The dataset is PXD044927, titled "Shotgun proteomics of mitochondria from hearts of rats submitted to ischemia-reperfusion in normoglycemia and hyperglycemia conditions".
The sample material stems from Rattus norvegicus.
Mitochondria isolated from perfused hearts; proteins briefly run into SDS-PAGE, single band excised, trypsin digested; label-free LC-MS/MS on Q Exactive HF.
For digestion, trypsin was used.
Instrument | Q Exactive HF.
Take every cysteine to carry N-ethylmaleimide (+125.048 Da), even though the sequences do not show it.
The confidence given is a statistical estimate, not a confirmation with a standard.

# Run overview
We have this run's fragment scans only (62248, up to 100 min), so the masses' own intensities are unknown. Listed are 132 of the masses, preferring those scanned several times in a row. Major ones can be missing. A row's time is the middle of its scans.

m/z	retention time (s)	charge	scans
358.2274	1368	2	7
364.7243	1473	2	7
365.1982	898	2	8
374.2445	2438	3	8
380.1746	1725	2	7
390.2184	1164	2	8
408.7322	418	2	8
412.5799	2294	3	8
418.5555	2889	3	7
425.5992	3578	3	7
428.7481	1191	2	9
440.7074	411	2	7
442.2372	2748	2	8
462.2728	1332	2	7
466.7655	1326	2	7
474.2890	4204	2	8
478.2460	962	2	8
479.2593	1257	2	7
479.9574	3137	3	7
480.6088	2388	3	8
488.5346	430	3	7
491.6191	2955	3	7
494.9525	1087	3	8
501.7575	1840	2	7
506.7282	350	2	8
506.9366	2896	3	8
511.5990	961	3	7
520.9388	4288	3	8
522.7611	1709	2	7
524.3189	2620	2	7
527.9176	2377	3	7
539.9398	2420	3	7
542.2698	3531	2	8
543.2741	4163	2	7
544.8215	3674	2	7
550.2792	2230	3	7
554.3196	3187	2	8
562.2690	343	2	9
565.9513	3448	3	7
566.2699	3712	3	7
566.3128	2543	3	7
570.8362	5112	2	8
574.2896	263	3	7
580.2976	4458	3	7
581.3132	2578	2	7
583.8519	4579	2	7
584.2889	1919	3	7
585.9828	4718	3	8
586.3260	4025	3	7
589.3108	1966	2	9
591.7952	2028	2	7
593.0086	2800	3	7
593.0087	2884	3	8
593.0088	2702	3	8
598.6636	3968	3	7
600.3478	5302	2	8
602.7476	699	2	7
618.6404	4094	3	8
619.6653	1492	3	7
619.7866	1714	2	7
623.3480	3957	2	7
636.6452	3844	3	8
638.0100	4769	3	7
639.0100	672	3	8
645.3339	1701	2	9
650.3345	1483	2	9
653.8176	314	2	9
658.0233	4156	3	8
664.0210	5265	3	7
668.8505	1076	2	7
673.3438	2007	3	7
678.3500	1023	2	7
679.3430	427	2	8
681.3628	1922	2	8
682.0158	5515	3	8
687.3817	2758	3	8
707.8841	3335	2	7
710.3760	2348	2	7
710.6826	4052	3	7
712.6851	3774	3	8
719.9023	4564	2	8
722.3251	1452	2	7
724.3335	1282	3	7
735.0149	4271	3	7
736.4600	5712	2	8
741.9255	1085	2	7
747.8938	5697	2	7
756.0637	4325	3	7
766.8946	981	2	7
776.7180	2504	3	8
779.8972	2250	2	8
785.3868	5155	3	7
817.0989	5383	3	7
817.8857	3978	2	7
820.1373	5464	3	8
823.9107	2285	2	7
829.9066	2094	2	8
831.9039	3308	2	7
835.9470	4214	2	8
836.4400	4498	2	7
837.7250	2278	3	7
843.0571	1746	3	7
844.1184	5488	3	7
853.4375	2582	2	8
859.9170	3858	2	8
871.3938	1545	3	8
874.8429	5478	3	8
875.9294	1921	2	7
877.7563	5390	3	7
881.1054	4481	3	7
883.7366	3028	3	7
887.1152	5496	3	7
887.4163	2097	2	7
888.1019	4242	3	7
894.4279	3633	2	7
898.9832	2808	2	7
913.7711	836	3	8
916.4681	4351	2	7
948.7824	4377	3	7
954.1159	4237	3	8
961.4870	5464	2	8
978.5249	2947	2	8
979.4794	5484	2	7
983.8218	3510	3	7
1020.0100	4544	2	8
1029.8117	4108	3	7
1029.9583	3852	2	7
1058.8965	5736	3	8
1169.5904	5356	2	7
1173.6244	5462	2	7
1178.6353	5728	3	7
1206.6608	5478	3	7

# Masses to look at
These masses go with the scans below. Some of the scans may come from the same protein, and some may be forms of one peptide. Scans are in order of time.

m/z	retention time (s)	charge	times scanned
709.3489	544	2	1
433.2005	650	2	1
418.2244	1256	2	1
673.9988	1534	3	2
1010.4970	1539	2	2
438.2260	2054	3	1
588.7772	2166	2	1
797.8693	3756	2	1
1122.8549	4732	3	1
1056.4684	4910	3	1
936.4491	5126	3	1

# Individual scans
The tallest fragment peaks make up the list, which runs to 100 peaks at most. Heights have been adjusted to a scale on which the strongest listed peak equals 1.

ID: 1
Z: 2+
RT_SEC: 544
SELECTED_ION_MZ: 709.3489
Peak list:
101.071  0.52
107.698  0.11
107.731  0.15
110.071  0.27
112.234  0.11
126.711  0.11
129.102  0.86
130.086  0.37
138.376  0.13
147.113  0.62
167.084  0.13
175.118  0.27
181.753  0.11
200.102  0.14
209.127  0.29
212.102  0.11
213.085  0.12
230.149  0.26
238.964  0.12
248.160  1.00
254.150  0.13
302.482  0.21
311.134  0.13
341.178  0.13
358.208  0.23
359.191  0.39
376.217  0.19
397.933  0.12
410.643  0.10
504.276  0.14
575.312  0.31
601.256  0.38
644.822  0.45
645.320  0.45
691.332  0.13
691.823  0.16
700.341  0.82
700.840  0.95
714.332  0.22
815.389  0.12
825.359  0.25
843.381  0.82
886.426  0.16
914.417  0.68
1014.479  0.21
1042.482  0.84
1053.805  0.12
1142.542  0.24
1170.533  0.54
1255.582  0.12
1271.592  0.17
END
Fragment assignments: 147.113 is y1 +K | 248.160 is y2 +T | 376.217 is y3 +Q | 504.276 is y4 +Q | 575.312 is y5 +A | 644.822 is y11^2+ | 601.256 is b5 | 714.332 is b6 +L | 843.381 is b7 +E | 914.417 is b8 +A | 1042.482 is b9 +Q | 1170.533 is b10 +Q | 1271.592 is b11 +T | 129.102 is y1-18 | 130.086 is y1-17 | 230.149 is y2-18 | 358.208 is y3-18 | 359.191 is y3-17 | 815.389 is a7 | 886.426 is a8 | 1014.479 is a9 | 1142.542 is a10 | 700.341 is prec-18^2+ | 700.840 is prec-17^2+ | 200.102 is internal-AQ | 101.071 is imm. Q | 645.320 is y11^2+ 13C
Sequence: EAREDLEAQQTK
Assignment confidence: 99%
Protein: Mitochondrial potassium channel (Ccdc51, Q5PPN7)

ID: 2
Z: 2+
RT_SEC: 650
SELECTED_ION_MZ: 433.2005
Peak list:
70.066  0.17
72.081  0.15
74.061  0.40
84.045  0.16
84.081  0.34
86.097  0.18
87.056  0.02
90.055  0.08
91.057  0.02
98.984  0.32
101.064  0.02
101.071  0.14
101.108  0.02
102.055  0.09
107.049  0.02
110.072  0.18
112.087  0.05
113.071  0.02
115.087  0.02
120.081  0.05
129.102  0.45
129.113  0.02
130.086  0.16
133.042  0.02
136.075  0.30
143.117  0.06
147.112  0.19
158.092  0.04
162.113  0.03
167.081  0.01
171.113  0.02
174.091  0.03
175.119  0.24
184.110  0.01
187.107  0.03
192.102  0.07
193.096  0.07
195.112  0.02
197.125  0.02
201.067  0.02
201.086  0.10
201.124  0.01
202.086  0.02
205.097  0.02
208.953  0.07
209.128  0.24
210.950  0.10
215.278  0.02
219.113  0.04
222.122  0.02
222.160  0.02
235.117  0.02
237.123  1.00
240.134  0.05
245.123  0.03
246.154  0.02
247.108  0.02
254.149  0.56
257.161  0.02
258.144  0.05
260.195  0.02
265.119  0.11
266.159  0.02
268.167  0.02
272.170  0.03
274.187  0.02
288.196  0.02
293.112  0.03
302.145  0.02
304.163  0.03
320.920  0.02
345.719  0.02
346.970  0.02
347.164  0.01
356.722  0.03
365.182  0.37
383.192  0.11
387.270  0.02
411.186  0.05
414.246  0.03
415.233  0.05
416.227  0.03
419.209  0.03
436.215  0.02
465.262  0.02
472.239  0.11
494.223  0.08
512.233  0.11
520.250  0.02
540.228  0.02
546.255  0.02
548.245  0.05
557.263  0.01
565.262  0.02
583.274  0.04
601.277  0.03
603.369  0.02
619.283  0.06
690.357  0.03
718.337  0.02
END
Fragment assignments: no ion series assigned
Sequence: none found

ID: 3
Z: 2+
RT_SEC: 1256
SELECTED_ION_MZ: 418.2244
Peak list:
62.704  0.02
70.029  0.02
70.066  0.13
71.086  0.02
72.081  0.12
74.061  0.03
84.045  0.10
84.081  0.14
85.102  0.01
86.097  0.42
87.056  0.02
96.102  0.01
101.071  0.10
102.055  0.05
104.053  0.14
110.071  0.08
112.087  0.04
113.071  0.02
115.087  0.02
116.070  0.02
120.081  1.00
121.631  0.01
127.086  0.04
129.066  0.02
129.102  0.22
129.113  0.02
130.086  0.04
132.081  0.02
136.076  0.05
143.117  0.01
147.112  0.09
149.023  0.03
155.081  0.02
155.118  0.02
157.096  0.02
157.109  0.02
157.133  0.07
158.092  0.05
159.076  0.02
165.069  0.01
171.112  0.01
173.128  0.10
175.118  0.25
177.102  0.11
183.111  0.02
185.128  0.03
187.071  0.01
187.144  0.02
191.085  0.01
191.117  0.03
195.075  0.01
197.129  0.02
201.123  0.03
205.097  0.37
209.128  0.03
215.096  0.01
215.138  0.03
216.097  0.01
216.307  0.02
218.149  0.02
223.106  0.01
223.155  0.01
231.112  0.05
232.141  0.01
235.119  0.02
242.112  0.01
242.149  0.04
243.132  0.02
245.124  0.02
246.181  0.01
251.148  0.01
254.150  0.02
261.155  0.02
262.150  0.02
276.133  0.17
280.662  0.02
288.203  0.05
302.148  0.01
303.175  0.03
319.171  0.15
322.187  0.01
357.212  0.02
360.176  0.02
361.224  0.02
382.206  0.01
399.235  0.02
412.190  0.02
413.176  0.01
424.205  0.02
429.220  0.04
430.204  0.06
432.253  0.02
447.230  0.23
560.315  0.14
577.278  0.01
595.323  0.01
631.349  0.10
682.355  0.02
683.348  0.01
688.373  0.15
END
Fragment assignments: 175.118 is y1 +R | 262.150 is y2 +S | 319.171 is y3 +G | 447.230 is y4 +Q | 560.315 is y5 +L | 280.662 is y5^2+ | 631.349 is y6 +A | 688.373 is y7 +G | 205.097 is b2 +FG | 276.133 is b3 +A | 157.109 is y1-18 | 158.092 is y1-17 | 245.124 is y2-17 | 302.148 is y3-17 | 429.220 is y4-18 | 430.204 is y4-17 | 177.102 is a2 | 129.066 is internal-GA | 157.133 is internal-AL-28 | 185.128 is internal-AL | 242.149 is internal-LQ | 84.045 is imm. Q-17 | 86.097 is imm. L/I | 101.071 is imm. Q | 112.087 is imm. R-17 | 120.081 is imm. F | 129.113 is imm. R
Sequence: FGALQGSR
Assignment confidence: 99%
Protein: Pyruvate dehydrogenase phosphatase regulatory subunit, mitochondrial (Pdpr, A0A8I5ZQQ3)

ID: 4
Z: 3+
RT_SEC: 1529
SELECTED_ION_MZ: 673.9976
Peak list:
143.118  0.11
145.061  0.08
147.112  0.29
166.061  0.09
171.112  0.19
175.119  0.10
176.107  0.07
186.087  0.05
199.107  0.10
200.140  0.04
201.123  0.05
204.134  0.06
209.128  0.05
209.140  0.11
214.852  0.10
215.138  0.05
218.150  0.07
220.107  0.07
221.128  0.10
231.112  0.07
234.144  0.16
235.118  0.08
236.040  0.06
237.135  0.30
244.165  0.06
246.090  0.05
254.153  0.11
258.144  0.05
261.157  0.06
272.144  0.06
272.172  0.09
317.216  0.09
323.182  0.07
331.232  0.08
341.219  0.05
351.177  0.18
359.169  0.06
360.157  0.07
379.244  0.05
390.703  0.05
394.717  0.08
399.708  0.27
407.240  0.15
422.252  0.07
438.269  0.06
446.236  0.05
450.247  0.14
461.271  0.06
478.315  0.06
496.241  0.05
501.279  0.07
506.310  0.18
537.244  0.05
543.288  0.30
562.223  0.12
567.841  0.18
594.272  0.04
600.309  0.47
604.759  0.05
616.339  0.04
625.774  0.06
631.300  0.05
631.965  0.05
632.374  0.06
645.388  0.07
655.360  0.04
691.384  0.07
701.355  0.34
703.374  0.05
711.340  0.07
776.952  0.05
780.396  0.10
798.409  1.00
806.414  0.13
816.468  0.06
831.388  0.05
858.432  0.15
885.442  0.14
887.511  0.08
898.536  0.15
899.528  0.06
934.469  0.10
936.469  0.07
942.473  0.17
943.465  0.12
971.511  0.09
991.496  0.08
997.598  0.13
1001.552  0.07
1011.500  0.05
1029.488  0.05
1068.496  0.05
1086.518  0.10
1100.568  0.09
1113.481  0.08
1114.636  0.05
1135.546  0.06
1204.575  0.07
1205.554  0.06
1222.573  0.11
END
Fragment assignments: 175.119 is y1 +R | 272.172 is y2 +P | 446.236 is y4 +SS | 543.288 is y5 +P | 272.144 is y5^2+ | 600.309 is y6 +G | 701.355 is y7 +T | 351.177 is y7^2+ | 798.409 is y8 +P | 399.708 is y8^2+ | 885.442 is y9 +S | 942.473 is y10 +G | 1029.488 is y11 +S | 1086.518 is y12 +G | 171.112 is b2 +GL | 407.240 is b4 +VH | 506.310 is b5 +V | 691.384 is b7 +GQ | 806.414 is b8 +D | 934.469 is b9 +Q | 991.496 is b10 +G | 1135.546 is b12 +SG | 1222.573 is b13 +S | 831.388 is b18^2+ | 780.396 is y8-18 | 390.703 is y8-18^2+ | 1011.500 is y11-18 | 1068.496 is y12-18 | 1204.575 is b13-18 | 1205.554 is b13-17 | 143.118 is a2 | 379.244 is a4 | 478.315 is a5 | 145.061 is internal-GS | 186.087 is internal-GQ | 199.107 is internal-PT | 209.140 is internal-VH-28 | 237.135 is internal-VH
Sequence: GLVHVGQDQGSGSPTGPSSPR
Assignment confidence: 99%
Protein: Mitochondrial potassium channel (Ccdc51, Q5PPN7)

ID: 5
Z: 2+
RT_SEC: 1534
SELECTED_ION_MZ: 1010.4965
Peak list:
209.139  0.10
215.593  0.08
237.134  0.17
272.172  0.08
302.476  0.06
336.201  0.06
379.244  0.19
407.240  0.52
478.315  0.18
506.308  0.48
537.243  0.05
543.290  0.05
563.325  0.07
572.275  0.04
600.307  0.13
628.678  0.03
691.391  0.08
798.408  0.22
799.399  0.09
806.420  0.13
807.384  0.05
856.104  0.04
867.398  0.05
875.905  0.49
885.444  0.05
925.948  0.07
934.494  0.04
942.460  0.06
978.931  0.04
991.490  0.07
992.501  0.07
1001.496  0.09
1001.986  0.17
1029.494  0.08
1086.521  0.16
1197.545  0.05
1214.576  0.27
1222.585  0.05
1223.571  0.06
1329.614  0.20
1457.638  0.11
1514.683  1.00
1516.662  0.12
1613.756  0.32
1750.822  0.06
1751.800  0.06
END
Same neutral mass as scan 4, at another charge and at about the same time. The peaks in common include that scan's y2, y5, y6, y8, y9, y10, y11 and y12.
Fragment assignments: 272.172 is y2 +PR | 543.290 is y5 +PSS | 600.307 is y6 +G | 798.408 is y8 +PT | 885.444 is y9 +S | 942.460 is y10 +G | 1029.494 is y11 +S | 1086.521 is y12 +G | 1214.576 is y13 +Q | 1329.614 is y14 +D | 1457.638 is y15 +Q | 1514.683 is y16 +G | 1613.756 is y17 +V | 807.384 is y17^2+ | 1750.822 is y18 +H | 875.905 is y18^2+ | 407.240 is b4 | 506.308 is b5 +V | 563.325 is b6 +G | 691.391 is b7 +Q | 806.420 is b8 +D | 991.490 is b10 +QG | 1222.585 is b13 +SGS | 1197.545 is y13-17 | 867.398 is y18-17^2+ | 379.244 is a4 | 478.315 is a5 | 1001.496 is prec-18^2+ | 1001.986 is prec-17^2+ | 209.139 is internal-VH-28 | 237.134 is internal-VH | 336.201 is internal-VHV | 992.501 is b10 13C
Sequence: GLVHVGQDQGSGSPTGPSSPR
Assignment confidence: 99%
Protein: Mitochondrial potassium channel (Ccdc51, Q5PPN7)

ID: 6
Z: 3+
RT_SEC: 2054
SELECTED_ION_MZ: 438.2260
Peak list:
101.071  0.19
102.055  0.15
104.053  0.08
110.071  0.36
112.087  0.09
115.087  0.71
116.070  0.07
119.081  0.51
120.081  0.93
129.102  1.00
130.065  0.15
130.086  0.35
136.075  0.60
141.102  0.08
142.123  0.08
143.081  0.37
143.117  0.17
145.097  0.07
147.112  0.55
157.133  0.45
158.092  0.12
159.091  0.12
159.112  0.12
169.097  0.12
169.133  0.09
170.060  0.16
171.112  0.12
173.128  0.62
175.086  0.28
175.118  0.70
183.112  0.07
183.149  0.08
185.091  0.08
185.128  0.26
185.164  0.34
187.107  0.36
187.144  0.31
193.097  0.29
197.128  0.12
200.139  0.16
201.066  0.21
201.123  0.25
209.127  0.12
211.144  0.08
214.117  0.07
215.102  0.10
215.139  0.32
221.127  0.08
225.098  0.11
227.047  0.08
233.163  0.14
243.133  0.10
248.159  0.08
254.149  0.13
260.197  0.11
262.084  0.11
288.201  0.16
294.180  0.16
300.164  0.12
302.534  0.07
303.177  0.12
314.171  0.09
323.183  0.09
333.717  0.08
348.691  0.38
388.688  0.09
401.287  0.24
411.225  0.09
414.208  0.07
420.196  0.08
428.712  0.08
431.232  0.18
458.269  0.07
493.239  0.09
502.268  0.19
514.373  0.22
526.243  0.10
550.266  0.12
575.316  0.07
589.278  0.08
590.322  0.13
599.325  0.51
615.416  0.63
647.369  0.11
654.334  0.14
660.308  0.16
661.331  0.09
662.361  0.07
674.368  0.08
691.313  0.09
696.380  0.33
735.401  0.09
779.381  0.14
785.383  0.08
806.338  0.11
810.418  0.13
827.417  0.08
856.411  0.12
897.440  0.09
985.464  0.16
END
Fragment assignments: no ion series assigned
Sequence: unidentified

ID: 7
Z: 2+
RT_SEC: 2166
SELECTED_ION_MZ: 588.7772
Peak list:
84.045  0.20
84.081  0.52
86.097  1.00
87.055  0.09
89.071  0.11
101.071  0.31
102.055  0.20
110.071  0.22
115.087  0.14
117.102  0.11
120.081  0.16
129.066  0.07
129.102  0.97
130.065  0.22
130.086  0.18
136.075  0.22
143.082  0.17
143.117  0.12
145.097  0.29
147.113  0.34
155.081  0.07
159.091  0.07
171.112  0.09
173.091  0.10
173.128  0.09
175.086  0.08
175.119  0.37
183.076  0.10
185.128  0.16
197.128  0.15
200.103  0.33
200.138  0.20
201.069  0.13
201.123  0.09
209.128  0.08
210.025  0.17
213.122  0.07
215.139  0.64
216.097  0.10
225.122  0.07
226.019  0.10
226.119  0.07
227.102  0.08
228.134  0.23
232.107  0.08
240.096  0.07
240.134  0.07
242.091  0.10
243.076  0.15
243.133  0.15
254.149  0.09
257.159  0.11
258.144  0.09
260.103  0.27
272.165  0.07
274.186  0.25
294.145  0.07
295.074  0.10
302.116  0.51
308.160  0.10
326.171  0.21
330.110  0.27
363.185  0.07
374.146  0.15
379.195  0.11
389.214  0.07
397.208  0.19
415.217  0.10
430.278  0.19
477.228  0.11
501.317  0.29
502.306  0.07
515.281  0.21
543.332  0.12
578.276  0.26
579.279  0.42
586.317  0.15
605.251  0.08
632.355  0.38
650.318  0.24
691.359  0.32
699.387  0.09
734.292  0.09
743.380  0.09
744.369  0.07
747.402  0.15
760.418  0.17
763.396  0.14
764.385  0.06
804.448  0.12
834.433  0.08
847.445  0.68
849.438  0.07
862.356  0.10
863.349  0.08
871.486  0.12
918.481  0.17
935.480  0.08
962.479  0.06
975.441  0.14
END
Fragment assignments: 175.119 is y1 +R | 274.186 is y2 +V | 430.278 is y4 +GV | 501.317 is y5 +A | 632.355 is y6 +M | 760.418 is y7 +Q | 847.445 is y8 +S | 330.110 is b2 +TC | 257.159 is y2-17 | 743.380 is y7-17 | 415.217 is y8-18^2+ | 302.116 is a2 | 84.045 is imm. Q-17 | 101.071 is imm. Q
Sequence: TCSQMAGVVR
Assignment confidence: 99%
Protein: Mitochondrial potassium channel (Ccdc51, Q5PPN7)
Apparently also in the isolation window: EITALAPSTM[Oxidation]K (2+, m/z 589.31): 147.113 is y1 | 243.133 is b2 | 294.145 is y2 | 579.279 is y5 | 650.318 is y6 | 763.396 is y7 | 834.433 is y8

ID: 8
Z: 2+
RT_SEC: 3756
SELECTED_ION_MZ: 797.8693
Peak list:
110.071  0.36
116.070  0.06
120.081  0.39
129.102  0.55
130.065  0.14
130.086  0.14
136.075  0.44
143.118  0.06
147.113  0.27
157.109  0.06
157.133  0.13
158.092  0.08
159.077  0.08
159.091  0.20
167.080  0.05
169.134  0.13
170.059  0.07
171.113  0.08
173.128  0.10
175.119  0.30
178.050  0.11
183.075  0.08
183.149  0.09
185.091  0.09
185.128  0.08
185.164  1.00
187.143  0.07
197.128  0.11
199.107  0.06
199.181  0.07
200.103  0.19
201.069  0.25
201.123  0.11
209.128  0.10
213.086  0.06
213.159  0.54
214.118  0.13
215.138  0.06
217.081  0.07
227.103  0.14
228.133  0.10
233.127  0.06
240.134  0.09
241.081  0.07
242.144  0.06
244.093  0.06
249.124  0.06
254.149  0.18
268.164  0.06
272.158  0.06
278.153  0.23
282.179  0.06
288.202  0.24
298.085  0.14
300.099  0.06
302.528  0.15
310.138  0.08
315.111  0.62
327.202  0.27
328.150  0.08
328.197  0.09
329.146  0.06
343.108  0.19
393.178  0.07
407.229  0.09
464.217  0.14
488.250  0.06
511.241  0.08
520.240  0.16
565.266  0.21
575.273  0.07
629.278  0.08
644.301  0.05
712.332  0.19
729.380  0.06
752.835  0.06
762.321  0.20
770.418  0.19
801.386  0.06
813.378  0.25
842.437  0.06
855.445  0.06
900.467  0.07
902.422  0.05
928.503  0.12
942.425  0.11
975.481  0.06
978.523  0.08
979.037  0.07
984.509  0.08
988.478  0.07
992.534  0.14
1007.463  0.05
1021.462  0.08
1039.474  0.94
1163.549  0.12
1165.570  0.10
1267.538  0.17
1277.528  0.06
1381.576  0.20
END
Fragment assignments: 147.113 is y1 +K | 278.153 is y2 +M | 393.178 is y3 +D | 464.217 is y4 +A | 565.266 is y5 +T | 712.332 is y6 +F | 813.378 is y7 +T | 942.425 is y8 +E | 1039.474 is y9 +P | 520.240 is y9^2+ | 1267.538 is y10 +C | 1381.576 is y11 +N | 213.159 is b2 +LV | 327.202 is b3 +N | 129.102 is y1-18 | 130.086 is y1-17 | 1021.462 is y9-18 | 185.164 is a2 | 310.138 is internal-PET-18 | 328.150 is internal-PET | 120.081 is imm. F
Sequence: LVNCPETFTADMK with an M+1 precursor
Assignment confidence: 99%
Protein: Pyruvate dehydrogenase phosphatase regulatory subunit, mitochondrial (Pdpr, A0A8I5ZQQ3)

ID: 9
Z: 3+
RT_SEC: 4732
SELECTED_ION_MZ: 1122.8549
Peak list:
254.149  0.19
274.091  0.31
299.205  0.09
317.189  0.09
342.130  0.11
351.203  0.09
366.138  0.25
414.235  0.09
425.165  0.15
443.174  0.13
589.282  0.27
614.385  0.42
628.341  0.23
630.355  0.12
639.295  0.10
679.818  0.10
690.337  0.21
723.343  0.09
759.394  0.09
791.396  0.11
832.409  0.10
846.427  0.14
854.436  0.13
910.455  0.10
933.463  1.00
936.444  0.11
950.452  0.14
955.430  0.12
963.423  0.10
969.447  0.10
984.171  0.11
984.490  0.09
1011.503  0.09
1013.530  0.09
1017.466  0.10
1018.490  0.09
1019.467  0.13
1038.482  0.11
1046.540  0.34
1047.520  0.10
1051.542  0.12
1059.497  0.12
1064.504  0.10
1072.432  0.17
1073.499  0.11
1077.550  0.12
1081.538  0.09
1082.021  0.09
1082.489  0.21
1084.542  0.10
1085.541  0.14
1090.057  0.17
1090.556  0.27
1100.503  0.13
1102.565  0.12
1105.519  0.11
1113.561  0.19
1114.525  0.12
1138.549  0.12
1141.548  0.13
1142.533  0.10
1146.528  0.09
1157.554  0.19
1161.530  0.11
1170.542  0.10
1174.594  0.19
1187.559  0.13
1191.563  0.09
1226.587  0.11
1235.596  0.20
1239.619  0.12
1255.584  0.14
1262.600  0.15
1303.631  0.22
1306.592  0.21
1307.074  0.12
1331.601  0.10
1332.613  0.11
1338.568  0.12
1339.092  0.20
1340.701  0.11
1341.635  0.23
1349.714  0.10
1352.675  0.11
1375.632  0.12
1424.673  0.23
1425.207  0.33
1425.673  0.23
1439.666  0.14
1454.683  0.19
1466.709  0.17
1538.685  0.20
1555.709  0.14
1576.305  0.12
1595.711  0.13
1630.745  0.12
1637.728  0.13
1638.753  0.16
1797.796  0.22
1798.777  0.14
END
Fragment assignments: 317.189 is y3 +AAR | 630.355 is y6 +ALE | 759.394 is y7 +E | 846.427 is y8 +S | 933.463 is y9 +S | 1046.540 is y10 +L | 1174.594 is y11 +Q | 1303.631 is y12 +E | 1466.709 is y13 +Y | 1595.711 is y14 +E | 1797.796 is y16 +SD | 1338.568 is y23^2+ | 299.205 is b3 +AKV | 414.235 is b4 +D | 690.337 is b6 +EF | 1157.554 is y11-17 | 1082.489 is y19-17^2+ | 1306.592 is y23-64^2+ | 1637.728 is b14-18 | 1638.753 is b14-17
Sequence: AKVDEFPLCGHM[Oxidation]VSDEYEQLSSEALEAAR with an M+1 precursor
Assignment confidence: 90%
Protein: Large ribosomal subunit protein uL16 (Rpl10, Q6PDV7)

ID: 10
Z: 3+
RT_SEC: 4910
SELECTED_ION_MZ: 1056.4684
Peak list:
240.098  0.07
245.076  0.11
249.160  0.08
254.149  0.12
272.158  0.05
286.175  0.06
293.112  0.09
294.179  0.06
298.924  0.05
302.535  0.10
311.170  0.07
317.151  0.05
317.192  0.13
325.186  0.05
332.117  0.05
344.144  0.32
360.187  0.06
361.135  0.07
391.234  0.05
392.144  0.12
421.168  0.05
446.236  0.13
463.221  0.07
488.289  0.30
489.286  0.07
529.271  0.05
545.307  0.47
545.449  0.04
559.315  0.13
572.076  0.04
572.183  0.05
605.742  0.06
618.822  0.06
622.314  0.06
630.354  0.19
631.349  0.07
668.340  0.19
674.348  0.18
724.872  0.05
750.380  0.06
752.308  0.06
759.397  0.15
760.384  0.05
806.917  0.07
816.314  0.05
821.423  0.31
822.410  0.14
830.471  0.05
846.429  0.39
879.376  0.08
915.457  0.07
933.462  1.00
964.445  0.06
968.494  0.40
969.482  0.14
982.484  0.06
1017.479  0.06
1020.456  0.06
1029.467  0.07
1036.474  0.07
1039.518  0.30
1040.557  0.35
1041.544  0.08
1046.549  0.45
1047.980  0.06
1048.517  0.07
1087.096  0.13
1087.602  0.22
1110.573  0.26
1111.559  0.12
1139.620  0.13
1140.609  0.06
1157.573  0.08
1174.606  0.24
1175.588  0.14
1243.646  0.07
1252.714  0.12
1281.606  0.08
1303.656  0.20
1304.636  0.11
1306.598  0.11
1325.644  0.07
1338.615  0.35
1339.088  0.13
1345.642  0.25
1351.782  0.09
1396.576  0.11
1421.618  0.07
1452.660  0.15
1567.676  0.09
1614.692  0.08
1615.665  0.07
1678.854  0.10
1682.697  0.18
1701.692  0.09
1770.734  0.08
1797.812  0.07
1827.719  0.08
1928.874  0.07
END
Fragment assignments: 317.192 is y3 +AAR | 446.236 is y4 +E | 559.315 is y5 +L | 630.354 is y6 +A | 759.397 is y7 +E | 846.429 is y8 +S | 933.462 is y9 +S | 1046.549 is y10 +L | 1174.606 is y11 +Q | 1303.656 is y12 +E | 1797.812 is y16 | 344.144 is b3 +VDE | 915.457 is y9-18 | 1157.573 is y11-17 | 1682.697 is b14-18 | 392.144 is internal-DEF | 421.168 is internal-YEQ
Sequence: VDEFPLCGHM[Oxidation]VSDEYEQLSSEALEAAR with an M+1 precursor
Assignment confidence: 90%
Protein: Large ribosomal subunit protein uL16 (Rpl10, Q6PDV7)

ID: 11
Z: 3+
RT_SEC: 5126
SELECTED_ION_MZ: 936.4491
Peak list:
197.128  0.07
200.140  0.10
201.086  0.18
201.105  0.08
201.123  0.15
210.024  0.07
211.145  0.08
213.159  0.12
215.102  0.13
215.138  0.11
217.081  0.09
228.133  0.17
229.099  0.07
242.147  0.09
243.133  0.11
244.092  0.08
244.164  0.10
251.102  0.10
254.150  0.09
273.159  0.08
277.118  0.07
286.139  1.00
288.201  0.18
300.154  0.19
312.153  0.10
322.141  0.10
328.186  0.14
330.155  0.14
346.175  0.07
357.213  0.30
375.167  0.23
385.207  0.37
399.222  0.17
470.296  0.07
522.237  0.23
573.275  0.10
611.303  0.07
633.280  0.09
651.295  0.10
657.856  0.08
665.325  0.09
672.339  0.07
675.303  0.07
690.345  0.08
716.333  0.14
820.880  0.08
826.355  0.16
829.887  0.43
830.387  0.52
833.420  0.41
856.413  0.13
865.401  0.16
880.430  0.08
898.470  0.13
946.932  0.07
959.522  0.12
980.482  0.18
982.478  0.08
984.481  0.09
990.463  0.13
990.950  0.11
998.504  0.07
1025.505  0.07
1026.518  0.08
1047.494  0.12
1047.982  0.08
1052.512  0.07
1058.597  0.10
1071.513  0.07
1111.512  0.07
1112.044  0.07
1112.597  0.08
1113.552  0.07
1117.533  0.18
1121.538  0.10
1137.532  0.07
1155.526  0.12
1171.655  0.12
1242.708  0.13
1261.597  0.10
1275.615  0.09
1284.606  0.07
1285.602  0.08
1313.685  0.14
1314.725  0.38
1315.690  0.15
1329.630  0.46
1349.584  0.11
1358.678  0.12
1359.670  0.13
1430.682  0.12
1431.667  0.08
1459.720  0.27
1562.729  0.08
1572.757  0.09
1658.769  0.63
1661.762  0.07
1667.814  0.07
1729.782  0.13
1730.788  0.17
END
Fragment assignments: 375.167 is y2 +CK | 522.237 is y3 +F | 833.420 is y6 +PTL | 980.482 is y7 +F | 1117.533 is y8 +H | 1329.630 is y10 +PD | 665.325 is y10^2+ | 1430.682 is y11 +T | 1658.769 is y13 +PM | 829.887 is y13^2+ | 1729.782 is y14 +A | 865.401 is y14^2+ | 946.932 is y15^2+ +Y | 990.463 is y16^2+ +S | 1111.512 is y18^2+ +EL | 286.139 is b3 +AVD | 385.207 is b4 +V | 820.880 is y13-18^2+ | 856.413 is y14-18^2+ | 1359.670 is y23-17^2+ | 1358.678 is b13-18 | 1459.720 is b14-18 | 357.213 is a4 | 322.141 is internal-SYA | 328.186 is internal-DVL | 346.175 is internal-FPT | 830.387 is y13^2+ 13C | 1730.788 is y14 13C
Sequence: AVDVLSELSYAPMTPDHFPTLFCK with an M+1 precursor
Assignment confidence: 99%
Protein: Pyruvate dehydrogenase phosphatase regulatory subunit, mitochondrial (Pdpr, A0A8I5ZQQ3)

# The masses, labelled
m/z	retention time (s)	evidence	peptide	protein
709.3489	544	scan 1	EAREDLEAQQTK	Ccdc51
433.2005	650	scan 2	no label	-
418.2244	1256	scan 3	FGALQGSR	Pdpr
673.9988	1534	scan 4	GLVHVGQDQGSGSPTGPSSPR	Ccdc51
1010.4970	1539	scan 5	GLVHVGQDQGSGSPTGPSSPR	Ccdc51
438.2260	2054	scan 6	no label	-
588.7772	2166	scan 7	TCSQMAGVVR	Ccdc51
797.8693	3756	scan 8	LVNCPETFTADMK with an M+1 precursor	Pdpr
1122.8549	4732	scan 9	AKVDEFPLCGHM[Oxidation]VSDEYEQLSSEALEAAR with an M+1 precursor	Rpl10
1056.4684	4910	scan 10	VDEFPLCGHM[Oxidation]VSDEYEQLSSEALEAAR with an M+1 precursor	Rpl10
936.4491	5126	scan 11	AVDVLSELSYAPMTPDHFPTLFCK with an M+1 precursor	Pdpr

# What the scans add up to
- Scans 1, 4, 5 and 7: 3 peptides of Mitochondrial potassium channel (Ccdc51, Q5PPN7). These scans cover residues 118-129, 271-291 and 329-338 of its 410 residues.
- Scans 3, 8 and 11: 3 peptides of Pyruvate dehydrogenase phosphatase regulatory subunit, mitochondrial (Pdpr, A0A8I5ZQQ3). These scans cover residues 403-415, 469-476 and 680-703 of its 928 residues.
- Scans 9 and 10: 2 peptides of Large ribosomal subunit protein uL16 (Rpl10, Q6PDV7). These scans cover residues 41-69 of its 214 residues.